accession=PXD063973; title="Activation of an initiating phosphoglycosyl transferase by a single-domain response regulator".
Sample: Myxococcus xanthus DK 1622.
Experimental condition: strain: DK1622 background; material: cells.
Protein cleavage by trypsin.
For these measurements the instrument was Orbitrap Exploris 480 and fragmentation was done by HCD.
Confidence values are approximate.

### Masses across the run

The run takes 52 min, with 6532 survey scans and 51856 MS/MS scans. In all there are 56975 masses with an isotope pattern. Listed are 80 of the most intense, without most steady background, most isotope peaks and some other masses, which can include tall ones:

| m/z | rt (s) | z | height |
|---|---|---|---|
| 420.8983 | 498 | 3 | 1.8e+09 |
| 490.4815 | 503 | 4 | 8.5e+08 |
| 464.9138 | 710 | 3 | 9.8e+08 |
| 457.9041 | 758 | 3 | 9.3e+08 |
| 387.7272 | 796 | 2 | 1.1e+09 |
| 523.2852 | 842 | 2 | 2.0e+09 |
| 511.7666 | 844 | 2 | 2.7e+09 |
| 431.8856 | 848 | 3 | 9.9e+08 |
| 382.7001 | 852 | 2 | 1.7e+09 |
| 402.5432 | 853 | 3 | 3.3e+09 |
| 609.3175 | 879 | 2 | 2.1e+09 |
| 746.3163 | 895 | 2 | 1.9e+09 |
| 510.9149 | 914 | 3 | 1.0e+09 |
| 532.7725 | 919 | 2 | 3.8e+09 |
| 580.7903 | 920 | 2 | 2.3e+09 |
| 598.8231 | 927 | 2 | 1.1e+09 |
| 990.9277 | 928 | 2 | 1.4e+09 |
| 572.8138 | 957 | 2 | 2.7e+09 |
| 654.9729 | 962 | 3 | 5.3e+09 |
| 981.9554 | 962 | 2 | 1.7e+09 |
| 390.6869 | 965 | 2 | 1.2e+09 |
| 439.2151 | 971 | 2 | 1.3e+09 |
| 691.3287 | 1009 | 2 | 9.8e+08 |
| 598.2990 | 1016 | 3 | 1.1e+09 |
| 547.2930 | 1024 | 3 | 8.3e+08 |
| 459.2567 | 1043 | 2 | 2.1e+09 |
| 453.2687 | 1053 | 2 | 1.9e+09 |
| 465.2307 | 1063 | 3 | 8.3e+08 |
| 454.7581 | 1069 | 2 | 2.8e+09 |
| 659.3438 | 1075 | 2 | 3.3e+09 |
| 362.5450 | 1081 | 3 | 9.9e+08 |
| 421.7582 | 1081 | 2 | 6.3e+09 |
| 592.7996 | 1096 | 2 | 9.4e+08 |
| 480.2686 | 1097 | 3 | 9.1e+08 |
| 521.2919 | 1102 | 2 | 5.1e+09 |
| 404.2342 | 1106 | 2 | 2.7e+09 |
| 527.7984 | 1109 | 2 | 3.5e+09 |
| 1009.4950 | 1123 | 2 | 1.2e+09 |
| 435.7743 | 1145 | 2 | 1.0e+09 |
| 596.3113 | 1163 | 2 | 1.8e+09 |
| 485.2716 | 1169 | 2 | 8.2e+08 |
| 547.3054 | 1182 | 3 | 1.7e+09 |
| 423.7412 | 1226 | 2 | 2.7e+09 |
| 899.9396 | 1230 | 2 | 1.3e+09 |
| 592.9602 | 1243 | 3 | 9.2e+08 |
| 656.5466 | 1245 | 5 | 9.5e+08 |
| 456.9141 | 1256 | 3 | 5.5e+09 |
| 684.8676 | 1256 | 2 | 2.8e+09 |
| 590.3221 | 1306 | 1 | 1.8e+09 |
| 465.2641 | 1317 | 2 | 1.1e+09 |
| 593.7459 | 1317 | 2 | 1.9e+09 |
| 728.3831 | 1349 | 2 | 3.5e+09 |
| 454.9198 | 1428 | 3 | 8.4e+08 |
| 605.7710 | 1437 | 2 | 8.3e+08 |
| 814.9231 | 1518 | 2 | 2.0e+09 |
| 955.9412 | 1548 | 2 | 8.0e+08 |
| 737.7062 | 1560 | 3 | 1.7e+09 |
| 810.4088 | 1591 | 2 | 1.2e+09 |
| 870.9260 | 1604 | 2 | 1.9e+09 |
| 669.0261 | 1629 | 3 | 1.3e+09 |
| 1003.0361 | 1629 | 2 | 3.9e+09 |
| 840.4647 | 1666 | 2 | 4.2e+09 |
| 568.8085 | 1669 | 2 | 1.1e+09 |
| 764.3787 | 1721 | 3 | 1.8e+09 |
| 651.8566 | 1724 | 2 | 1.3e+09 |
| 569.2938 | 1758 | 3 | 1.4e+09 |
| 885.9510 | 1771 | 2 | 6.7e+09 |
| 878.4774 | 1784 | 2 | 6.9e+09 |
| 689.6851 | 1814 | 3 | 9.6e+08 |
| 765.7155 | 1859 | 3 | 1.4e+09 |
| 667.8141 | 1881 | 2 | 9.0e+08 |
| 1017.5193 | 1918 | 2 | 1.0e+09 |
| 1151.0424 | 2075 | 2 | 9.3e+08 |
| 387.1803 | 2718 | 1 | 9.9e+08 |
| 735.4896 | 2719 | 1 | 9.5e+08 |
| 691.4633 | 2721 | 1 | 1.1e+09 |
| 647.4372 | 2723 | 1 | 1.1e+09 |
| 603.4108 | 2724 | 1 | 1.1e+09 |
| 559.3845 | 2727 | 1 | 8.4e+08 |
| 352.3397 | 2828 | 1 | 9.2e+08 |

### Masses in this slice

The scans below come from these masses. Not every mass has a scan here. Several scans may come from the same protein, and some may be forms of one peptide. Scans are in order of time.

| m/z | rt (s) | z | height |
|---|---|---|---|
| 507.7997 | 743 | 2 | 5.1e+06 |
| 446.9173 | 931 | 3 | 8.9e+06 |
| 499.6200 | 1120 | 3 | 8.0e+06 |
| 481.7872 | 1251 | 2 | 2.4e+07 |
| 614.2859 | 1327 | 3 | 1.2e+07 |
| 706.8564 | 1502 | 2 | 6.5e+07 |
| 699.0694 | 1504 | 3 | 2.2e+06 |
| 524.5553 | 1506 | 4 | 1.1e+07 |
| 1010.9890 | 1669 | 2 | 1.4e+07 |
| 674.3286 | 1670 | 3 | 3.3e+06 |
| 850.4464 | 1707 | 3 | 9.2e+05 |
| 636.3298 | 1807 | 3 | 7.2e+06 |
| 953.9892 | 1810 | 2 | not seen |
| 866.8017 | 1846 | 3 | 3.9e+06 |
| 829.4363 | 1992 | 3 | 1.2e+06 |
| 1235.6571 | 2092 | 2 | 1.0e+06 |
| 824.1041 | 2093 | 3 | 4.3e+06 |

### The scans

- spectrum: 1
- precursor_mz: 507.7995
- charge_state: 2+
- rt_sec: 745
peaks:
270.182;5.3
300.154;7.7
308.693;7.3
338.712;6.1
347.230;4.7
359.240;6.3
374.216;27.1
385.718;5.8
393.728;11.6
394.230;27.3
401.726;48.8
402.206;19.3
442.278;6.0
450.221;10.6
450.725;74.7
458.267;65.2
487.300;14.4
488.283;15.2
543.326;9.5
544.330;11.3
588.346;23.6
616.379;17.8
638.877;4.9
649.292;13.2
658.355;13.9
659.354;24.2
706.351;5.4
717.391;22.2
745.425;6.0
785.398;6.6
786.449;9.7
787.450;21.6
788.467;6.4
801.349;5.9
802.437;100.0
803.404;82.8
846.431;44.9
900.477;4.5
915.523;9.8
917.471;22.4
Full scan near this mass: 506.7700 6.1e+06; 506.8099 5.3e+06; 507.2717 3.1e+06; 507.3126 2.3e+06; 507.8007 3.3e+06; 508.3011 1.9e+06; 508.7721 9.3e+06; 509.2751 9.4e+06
Candidate peptides:
#1 VLGEKELAR (near certain, 99%)
Annotation: 270.182 [b3] | 300.154 [internal LGE] | 308.693 [y5^2+] | 359.240 [y3] | 401.726 [y7^2+] | 458.267 [y8^2+] | 488.283 [y4] | 616.379 [y5] | 745.425 [y6] | 802.437 [y7] | 915.523 [y8]
Apparently also in the isolation window: LLKDTPAVR [z=2] - 442.278 [y4] | 543.326 [y5] | 658.355 [y6] | 786.449 [y7]

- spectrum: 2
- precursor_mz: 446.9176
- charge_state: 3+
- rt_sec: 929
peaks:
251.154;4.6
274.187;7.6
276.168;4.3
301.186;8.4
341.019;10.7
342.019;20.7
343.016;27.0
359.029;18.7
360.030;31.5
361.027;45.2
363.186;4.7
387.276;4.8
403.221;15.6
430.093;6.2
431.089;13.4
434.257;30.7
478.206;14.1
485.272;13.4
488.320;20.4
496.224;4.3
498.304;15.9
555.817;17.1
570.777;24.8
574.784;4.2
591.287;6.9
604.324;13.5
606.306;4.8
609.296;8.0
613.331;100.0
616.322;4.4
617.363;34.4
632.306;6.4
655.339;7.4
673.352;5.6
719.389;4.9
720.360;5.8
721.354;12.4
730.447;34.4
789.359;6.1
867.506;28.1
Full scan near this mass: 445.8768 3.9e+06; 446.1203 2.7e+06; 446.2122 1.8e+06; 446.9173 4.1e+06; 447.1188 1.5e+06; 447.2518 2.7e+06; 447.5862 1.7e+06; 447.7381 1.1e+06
Candidate peptides:
#1 IN(+0.98)DKHIETIVR (near certain, 99%)
Annotation: 274.187 [y2] | 387.276 [y3] | 434.257 [y7^2+] | 488.320 [y4] | 498.304 [y8^2+] | 555.817 [y9^2+] | 591.287 [b5-H2O] | 604.324 [y10-H2O^2+] | 609.296 [b5] | 613.331 [y10^2+] | 617.363 [y5] | 730.447 [y6] | 867.506 [y7]

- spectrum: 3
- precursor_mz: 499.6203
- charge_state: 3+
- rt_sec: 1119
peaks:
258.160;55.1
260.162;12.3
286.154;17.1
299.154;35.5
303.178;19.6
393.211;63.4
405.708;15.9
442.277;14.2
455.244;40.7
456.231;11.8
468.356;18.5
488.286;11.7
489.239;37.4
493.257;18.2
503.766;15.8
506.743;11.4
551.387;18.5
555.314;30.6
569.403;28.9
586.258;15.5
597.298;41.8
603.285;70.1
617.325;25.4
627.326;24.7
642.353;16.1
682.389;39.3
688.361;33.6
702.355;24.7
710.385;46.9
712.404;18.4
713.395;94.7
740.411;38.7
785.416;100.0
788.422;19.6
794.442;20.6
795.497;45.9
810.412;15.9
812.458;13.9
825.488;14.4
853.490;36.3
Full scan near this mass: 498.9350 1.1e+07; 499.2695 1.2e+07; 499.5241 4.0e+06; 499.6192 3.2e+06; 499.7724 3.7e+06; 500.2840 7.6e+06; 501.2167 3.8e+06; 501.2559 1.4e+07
Candidate peptides:
#1 KLIITPEVNGEQR (near certain, 99%)
Annotation: 286.154 [y2-NH3] | 303.178 [y2] | 468.356 [b4] | 489.239 [y4] | 506.743 [y9-NH3^2+] | 551.387 [b5-H2O] | 569.403 [b5] | 586.258 [y5-NH3] | 603.285 [y5] | 702.355 [y6] | 795.497 [b7]
Apparently also in the isolation window: VRDEPIPAEELAR [z=3] - 488.286 [y4] | 597.298 [b5] | 617.325 [y5] | 688.361 [y6] | 710.385 [b6] | 785.416 [y7]

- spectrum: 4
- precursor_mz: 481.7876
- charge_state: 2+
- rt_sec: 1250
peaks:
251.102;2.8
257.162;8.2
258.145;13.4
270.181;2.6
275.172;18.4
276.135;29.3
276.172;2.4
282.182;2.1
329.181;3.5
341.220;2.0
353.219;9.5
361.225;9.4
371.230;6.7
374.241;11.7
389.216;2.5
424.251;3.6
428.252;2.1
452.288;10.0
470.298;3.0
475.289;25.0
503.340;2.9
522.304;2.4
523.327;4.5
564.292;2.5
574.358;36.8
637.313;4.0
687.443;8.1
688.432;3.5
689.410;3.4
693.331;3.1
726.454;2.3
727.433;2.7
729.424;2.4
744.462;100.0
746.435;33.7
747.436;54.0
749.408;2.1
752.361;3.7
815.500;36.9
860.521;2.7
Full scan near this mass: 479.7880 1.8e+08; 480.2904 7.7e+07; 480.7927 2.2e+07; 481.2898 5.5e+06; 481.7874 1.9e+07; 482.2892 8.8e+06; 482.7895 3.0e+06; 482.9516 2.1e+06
Candidate peptides:
#1 FAGLVTVQK (near certain, 99%)
Annotation: 257.162 [y2-H2O] | 258.145 [y2-NH3] | 270.181 [internal GLV] | 275.172 [y2] | 276.135 [b3] | 329.181 [internal TVQ] | 341.220 [internal AGLV] | 361.225 [a4] | 371.230 [internal GLVT] | 374.241 [y3] | 389.216 [b4] | 428.252 [internal VTVQ] | 475.289 [y4] | 574.358 [y5] | 687.443 [y6] | 726.454 [y7-H2O] | 727.433 [y7-NH3] | 744.462 [y7] | 815.500 [y8]

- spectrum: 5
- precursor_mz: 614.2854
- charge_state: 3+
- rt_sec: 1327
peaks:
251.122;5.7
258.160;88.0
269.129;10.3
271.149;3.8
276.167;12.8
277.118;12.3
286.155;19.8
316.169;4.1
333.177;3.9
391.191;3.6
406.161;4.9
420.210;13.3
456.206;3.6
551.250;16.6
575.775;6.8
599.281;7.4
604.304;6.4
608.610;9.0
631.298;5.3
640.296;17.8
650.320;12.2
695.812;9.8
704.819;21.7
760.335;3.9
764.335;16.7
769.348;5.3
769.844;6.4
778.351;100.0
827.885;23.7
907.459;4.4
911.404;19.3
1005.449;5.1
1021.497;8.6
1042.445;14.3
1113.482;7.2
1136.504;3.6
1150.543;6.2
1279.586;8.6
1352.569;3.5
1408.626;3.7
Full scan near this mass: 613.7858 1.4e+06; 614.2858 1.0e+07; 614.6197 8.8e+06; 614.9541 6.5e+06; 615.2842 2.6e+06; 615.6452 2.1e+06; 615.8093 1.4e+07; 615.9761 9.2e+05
Candidate peptides:
#1 WVFEEENEKVMSEGK (near certain, 99%)
Annotation: 258.160 [a2] | 277.118 [internal FE] | 286.155 [b2] | 333.177 [y3] | 406.161 [internal FEE] | 420.210 [y4] | 551.250 [y5] | 575.775 [y10^2+] | 608.610 [precursor-NH3^3+] | 640.296 [y11^2+] | 650.320 [y6] | 695.812 [y12-H2O^2+] | 704.819 [y12^2+] | 769.348 [y13-H2O^2+] | 769.844 [y13-NH3^2+] | 778.351 [y13^2+] | 827.885 [y14^2+] | 907.459 [y8] | 1021.497 [y9] | 1150.543 [y10] | 1279.586 [y11] | 1408.626 [y12]
Apparently also in the isolation window: IAMFC(+57.02)NVDTR [z=2] - 276.167 [y2] | 316.169 [b3] | 391.191 [y3] | 604.304 [y5] | 764.335 [y6] | 911.404 [y7] | 1042.445 [y8] | 1113.482 [y9]

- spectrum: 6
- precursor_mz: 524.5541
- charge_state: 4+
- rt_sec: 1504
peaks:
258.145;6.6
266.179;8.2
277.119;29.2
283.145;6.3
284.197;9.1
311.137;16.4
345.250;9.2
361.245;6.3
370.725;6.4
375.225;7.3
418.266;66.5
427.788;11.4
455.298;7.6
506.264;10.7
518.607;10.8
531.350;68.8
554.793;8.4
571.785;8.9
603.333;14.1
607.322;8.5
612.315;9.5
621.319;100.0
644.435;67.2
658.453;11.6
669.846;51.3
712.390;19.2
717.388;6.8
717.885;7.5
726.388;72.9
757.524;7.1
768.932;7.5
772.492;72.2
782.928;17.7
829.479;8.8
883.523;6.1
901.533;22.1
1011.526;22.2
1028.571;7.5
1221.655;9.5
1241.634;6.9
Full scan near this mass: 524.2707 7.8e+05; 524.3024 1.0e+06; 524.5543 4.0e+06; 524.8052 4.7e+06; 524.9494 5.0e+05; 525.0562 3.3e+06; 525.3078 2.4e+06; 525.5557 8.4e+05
Candidate peptides:
#1 VMSEGKRPAVGEPLLLGITK (very likely, 90%)
Annotation: 266.179 [y5^2+] | 284.197 [internal LLG] | 361.245 [y3] | 418.266 [y4] | 427.788 [y8^2+] | 531.350 [y5] | 612.315 [b12-H2O^2+] | 621.319 [b12^2+] | 644.435 [y6] | 669.846 [b13^2+] | 717.388 [b14-H2O^2+] | 717.885 [b14-H2O^2+ iso1] | 726.388 [b14^2+] | 757.524 [y7] | 782.928 [b15^2+] | 1241.634 [b12]

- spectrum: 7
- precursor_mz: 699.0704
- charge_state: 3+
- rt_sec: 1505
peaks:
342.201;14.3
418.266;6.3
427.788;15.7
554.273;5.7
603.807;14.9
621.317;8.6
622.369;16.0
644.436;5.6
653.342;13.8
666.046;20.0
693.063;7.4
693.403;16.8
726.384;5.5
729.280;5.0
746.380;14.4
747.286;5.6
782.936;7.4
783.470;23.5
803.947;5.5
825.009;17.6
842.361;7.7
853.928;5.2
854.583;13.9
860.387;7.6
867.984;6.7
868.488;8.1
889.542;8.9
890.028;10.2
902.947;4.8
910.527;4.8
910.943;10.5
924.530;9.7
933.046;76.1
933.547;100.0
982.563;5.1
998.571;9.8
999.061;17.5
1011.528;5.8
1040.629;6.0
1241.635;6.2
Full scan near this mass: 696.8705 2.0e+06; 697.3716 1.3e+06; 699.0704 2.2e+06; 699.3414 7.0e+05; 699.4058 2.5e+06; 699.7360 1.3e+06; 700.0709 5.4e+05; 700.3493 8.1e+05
The same neutral mass as scan 6, in a different charge state and at about the same time. Shared peaks include scan 6's b12, b12^2+, b14^2+, b15^2+, y4, y6 and y8^2+.
Candidate peptides:
#1 VMSEGKRPAVGEPLLLGITK (near certain, 99%)
Annotation: 418.266 [y4] | 427.788 [y8^2+] | 621.317 [b12^2+] | 622.369 [y18^3+] | 644.436 [y6] | 666.046 [y19^3+] | 693.063 [precursor-H2O^3+] | 693.403 [precursor-NH3^3+] | 726.384 [b14^2+] | 782.936 [b15^2+] | 825.009 [y16^2+] | 854.583 [y8] | 867.984 [b17^2+] | 868.488 [b17^2+ iso1] | 889.542 [y17^2+] | 924.530 [b18^2+] | 933.046 [y18^2+] | 933.547 [y18^2+ iso1] | 998.571 [y19^2+] | 1040.629 [y10] | 1241.635 [b12]

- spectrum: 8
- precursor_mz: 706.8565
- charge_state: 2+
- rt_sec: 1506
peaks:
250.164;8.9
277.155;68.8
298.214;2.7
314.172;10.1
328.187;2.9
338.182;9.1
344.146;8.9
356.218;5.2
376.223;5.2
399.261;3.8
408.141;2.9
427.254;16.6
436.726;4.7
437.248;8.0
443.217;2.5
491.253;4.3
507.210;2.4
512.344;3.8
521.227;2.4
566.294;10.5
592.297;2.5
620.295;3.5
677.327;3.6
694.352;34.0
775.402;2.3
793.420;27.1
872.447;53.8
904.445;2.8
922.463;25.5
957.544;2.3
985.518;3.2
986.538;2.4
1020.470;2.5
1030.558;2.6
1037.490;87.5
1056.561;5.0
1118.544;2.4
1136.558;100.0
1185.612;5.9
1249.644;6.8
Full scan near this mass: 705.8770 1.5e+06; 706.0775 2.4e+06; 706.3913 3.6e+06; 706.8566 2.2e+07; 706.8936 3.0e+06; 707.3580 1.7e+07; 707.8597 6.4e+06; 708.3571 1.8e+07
Candidate peptides:
#1 YLVDEVQEVYR (near certain, 99%)
Annotation: 277.155 [b2] | 328.187 [internal LVD] | 338.182 [y2] | 344.146 [internal VDE] | 376.223 [b3] | 437.248 [y3] | 443.217 [internal VDEV] | 491.253 [b4] | 566.294 [y4] | 592.297 [a5] | 620.295 [b5] | 677.327 [y5-NH3] | 694.352 [y5] | 793.420 [y6] | 904.445 [y7-H2O] | 922.463 [y7] | 1020.470 [y8-NH3] | 1037.490 [y8] | 1118.544 [y9-H2O] | 1136.558 [y9] | 1249.644 [y10]
Apparently also in the isolation window: ILEALPGSEVEVR [z=2] - 356.218 [b3] | 427.254 [b4] | 872.447 [y8] | 1185.612 [y11]

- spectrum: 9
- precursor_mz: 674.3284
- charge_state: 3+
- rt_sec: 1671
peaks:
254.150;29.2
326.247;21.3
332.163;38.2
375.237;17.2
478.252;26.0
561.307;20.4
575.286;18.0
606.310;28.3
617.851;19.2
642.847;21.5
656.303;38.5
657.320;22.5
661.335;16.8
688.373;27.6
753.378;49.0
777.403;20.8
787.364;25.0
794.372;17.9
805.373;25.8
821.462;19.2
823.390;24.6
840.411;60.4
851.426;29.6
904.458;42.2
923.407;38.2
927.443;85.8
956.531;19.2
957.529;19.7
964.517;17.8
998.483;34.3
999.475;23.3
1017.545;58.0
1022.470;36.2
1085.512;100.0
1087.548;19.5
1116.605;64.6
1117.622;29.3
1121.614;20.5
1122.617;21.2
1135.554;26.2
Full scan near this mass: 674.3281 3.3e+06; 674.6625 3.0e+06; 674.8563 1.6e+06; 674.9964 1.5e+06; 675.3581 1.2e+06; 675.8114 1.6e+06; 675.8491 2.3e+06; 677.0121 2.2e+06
Candidate peptides:
#1 ASLSTESFISASSFQETTK (very likely, 90%)
Annotation: 254.150 [b3-H2O] | 478.252 [y4] | 606.310 [y5] | 753.378 [y6] | 805.373 [b8-H2O] | 823.390 [b8] | 840.411 [y7] | 927.443 [y8] | 998.483 [y9] | 1085.512 [y10]

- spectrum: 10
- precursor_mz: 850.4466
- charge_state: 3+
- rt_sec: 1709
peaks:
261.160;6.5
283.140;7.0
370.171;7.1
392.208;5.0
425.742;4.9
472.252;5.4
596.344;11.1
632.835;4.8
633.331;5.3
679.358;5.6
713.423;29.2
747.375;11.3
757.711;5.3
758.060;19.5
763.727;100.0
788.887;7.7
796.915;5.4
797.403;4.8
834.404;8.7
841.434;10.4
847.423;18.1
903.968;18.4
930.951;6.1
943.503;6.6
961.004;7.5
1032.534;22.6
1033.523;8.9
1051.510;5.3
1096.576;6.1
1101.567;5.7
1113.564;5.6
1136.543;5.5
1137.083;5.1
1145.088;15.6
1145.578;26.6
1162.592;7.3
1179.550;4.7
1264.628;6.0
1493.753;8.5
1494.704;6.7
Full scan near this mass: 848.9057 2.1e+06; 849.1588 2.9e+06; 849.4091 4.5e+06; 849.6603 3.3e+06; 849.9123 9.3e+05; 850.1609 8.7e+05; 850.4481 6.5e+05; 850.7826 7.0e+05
Candidate peptides:
#1 FLPQGSIITVNDGDEIHPGEVIAK (very likely, 90%)
Annotation: 261.160 [b2] | 283.140 [internal PQG] | 370.171 [internal PQGS] | 425.742 [y8^2+] | 596.344 [internal PQGSII] | 632.835 [y12^2+] | 633.331 [y12^2+ iso1] | 713.423 [y7] | 747.375 [y14^2+] | 763.727 [y22^3+] | 796.915 [y15^2+] | 847.423 [y16^2+] | 903.968 [y17^2+] | 1032.534 [y20^2+] | 1051.510 [b20-H2O^2+] | 1096.576 [y21^2+] | 1145.088 [y22^2+] | 1264.628 [y12]

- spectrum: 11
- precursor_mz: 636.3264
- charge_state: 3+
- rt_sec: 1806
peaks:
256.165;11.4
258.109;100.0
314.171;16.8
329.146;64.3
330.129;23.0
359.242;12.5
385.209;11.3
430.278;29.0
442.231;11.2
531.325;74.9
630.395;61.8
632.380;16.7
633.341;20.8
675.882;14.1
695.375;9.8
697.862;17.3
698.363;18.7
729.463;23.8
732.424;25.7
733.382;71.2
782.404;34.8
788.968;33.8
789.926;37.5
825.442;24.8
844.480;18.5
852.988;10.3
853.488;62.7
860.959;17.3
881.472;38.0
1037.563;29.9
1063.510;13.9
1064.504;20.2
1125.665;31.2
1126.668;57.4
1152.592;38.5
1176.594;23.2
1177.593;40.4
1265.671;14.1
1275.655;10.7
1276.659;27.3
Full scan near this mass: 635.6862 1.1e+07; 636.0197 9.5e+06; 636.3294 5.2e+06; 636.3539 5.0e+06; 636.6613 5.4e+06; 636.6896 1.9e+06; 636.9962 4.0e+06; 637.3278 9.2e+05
Candidate peptides:
#1 DAAAIAEIDGVVSFGKDTK (very likely, 90%)
Annotation: 256.165 [internal AAI] | 258.109 [b3] | 314.171 [internal IAE] | 329.146 [b4] | 385.209 [internal AIAE] | 442.231 [b5] | 633.341 [y12^2+] | 695.375 [y6] | 697.862 [y13^2+] | 698.363 [y13^2+ iso1] | 733.382 [y14^2+] | 782.404 [y7] | 789.926 [y15^2+] | 825.442 [y16^2+] | 860.959 [y17^2+] | 881.472 [y8] | 1037.563 [y10] | 1152.592 [y11] | 1265.671 [y12]

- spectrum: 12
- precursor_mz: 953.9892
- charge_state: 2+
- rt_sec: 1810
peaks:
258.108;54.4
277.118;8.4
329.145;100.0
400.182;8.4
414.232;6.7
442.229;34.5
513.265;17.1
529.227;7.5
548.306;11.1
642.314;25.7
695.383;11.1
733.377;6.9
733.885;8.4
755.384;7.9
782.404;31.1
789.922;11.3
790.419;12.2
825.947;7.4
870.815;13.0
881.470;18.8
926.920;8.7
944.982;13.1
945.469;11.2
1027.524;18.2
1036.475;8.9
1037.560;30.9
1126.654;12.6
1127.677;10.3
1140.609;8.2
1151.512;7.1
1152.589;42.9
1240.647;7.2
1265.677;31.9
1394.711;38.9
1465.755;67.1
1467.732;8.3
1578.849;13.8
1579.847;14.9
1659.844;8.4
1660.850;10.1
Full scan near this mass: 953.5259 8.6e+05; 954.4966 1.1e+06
Same neutral mass as scan 11, at another charge and at about the same time. Recurring here: scan 11's y6, y7, y8, y10, y11, y12, y14^2+ and y15^2+.
Candidate peptides:
#1 DAAAIAEIDGVVSFGKDTK (near certain, 99%)
Annotation: 258.108 [b3] | 329.145 [b4] | 414.232 [a5] | 442.229 [b5] | 513.265 [b6] | 548.306 [y5] | 642.314 [b7] | 695.383 [y6] | 733.377 [y14^2+] | 755.384 [b8] | 782.404 [y7] | 789.922 [y15^2+] | 790.419 [y15^2+ iso1] | 881.470 [y8] | 944.982 [precursor-H2O^2+] | 945.469 [precursor-NH3^2+] | 1037.560 [y10] | 1152.589 [y11] | 1265.677 [y12] | 1394.711 [y13] | 1465.755 [y14] | 1578.849 [y15] | 1579.847 [y15 iso1] | 1659.844 [b17] | 1660.850 [b17 iso1]

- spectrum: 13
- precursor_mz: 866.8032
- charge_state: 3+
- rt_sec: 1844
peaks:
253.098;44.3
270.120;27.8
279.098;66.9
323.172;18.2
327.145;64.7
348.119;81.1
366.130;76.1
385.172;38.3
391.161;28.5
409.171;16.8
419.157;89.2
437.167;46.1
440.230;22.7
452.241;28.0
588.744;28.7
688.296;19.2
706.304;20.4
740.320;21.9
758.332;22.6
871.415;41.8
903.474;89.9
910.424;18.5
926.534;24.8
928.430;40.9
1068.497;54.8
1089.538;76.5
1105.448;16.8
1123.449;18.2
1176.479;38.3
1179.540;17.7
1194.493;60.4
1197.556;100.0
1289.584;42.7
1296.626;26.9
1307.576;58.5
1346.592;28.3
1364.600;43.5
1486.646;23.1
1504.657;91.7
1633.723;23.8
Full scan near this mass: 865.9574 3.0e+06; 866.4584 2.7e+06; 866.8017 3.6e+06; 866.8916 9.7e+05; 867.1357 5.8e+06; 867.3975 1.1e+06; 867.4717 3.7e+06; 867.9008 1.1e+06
Candidate peptides:
#1 KVSVGEAVGVIAAQSIGEPGTQLTMR (toss-up, 60%)
#2 something unlisted (toss-up, 40%)
Annotation: 452.241 [y8^2+] | 903.474 [y8] | 926.534 [b10] | 1089.538 [y10]

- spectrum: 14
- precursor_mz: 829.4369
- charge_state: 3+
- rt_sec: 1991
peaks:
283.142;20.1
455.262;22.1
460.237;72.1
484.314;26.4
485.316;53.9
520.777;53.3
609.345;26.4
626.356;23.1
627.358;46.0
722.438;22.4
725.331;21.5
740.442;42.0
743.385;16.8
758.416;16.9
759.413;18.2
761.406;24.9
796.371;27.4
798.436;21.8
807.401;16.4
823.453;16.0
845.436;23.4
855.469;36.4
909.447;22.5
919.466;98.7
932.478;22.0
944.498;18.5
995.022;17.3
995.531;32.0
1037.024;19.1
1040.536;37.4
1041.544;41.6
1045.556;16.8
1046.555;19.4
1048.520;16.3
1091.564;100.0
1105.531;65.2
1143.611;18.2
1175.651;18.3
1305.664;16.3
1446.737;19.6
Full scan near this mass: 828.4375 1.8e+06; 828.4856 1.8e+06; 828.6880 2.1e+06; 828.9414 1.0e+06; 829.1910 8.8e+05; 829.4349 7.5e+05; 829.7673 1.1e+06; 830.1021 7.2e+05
Candidate peptides:
#1 VSVGEAVGVIAAQSIGEPGTQLTM(+15.99)R (toss-up, 60%)
#2 something unlisted (toss-up, 40%)
Annotation: 460.237 [y8^2+] | 758.416 [y7-CH4SO] | 798.436 [b9] | 855.469 [y8-CH4SO] | 919.466 [y8] | 1105.531 [y10]

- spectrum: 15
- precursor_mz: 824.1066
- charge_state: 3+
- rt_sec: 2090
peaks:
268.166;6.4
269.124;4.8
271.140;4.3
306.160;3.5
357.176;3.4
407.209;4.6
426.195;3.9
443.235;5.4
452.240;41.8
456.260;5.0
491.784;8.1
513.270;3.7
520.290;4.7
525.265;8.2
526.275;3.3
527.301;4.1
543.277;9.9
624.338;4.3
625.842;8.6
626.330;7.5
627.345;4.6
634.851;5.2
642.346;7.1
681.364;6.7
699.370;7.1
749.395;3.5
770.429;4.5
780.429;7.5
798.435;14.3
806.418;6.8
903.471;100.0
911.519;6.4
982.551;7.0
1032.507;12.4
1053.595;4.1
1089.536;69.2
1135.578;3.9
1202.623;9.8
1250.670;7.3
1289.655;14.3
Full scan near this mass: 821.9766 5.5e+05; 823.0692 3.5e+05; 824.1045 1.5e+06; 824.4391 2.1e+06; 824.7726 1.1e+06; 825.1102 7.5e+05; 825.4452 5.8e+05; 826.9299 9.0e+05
Candidate peptides:
#1 VSVGEAVGVIAAQSIGEPGTQLTMR (near certain, 99%)
Annotation: 268.166 [b3-H2O] | 271.140 [internal AAQ] | 306.160 [y2] | 357.176 [internal VGEA] | 407.209 [y3] | 443.235 [y8-H2O^2+] | 452.240 [y8^2+] | 520.290 [y4] | 525.265 [b6-H2O] | 543.277 [b6] | 624.338 [b7-H2O] | 642.346 [b7] | 699.370 [b8] | 749.395 [y6] | 780.429 [b9-H2O] | 798.435 [b9] | 806.418 [y7] | 903.471 [y8] | 911.519 [b10] | 982.551 [b11] | 1032.507 [y9] | 1053.595 [b12] | 1089.536 [y10] | 1202.623 [y11] | 1250.670 [b14-H2O] | 1289.655 [y12]

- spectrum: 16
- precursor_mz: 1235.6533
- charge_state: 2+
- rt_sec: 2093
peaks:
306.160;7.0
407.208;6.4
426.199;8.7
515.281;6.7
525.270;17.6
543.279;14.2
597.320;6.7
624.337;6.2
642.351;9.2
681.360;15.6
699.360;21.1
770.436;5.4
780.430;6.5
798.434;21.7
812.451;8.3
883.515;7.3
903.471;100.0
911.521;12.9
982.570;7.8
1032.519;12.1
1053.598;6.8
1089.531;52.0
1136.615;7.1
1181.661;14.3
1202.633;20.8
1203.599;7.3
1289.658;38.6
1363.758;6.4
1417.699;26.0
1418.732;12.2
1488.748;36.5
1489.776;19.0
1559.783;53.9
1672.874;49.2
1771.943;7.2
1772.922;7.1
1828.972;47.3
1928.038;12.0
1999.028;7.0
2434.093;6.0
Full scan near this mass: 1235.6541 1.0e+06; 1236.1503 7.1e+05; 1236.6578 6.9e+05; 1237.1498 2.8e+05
The same neutral mass as scan 15, in a different charge state and at about the same time. Shared peaks include scan 15's b12, y2, y3, y8, y9, y10, y11 and y12.
Candidate peptides:
#1 VSVGEAVGVIAAQSIGEPGTQLTMR (near certain, 99%)
Annotation: 306.160 [y2] | 407.208 [y3] | 515.281 [a6] | 525.270 [b6-H2O] | 543.279 [b6] | 624.337 [b7-H2O] | 642.351 [b7] | 681.360 [b8-H2O] | 699.360 [b8] | 780.430 [b9-H2O] | 798.434 [b9] | 903.471 [y8] | 911.521 [b10] | 982.570 [b11] | 1032.519 [y9] | 1053.598 [b12] | 1089.531 [y10] | 1181.661 [b13] | 1202.633 [y11] | 1289.658 [y12] | 1363.758 [b15-H2O] | 1417.699 [y13] | 1488.748 [y14] | 1559.783 [y15] | 1672.874 [y16] | 1771.943 [y17] | 1828.972 [y18] | 1928.038 [y19] | 1999.028 [y20]

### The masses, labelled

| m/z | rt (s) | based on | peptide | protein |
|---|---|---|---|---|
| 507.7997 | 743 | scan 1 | VLGEKELAR | rpoC |
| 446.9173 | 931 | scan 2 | IN(+0.98)DKHIETIVR | rpoC |
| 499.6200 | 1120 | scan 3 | KLIITPEVNGEQR | rpoC |
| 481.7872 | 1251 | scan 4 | FAGLVTVQK | rpoC |
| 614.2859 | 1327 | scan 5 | WVFEEENEKVMSEGK | rpoC |
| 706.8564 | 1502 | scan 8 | YLVDEVQEVYR | rpoC |
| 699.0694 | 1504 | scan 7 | VMSEGKRPAVGEPLLLGITK | rpoC |
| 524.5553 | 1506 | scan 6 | VMSEGKRPAVGEPLLLGITK | rpoC |
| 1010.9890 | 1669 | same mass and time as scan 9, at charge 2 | ASLSTESFISASSFQETTK | rpoC |
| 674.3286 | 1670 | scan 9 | ASLSTESFISASSFQETTK | rpoC |
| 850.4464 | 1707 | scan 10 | FLPQGSIITVNDGDEIHPGEVIAK | rpoC |
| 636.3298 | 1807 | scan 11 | DAAAIAEIDGVVSFGKDTK | rpoC |
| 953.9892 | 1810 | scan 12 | DAAAIAEIDGVVSFGKDTK | rpoC |
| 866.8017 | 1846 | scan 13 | KVSVGEAVGVIAAQSIGEPGTQLTMR (uncertain) | rpoC, if the peptide is right |
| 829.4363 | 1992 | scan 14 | VSVGEAVGVIAAQSIGEPGTQLTM(+15.99)R (uncertain) | rpoC, if the peptide is right |
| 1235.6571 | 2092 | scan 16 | VSVGEAVGVIAAQSIGEPGTQLTMR | rpoC |
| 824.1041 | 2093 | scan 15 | VSVGEAVGVIAAQSIGEPGTQLTMR | rpoC |

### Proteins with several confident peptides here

- Scans 1, 2, 3, 4, 5, 6, 7, 8, 9, 10, 11, 12, 15 and 16: 11 peptides of DNA-directed RNA polymerase subunit beta' (rpoC, Q1D7U2). These scans cover residues 900-924, 951-959, 1086-1109, 1138-1156, 1160-1172, 1214-1233, 1239-1249 and 1274-1321 of its 1403 residues. Scans 13 and 14 may belong here too.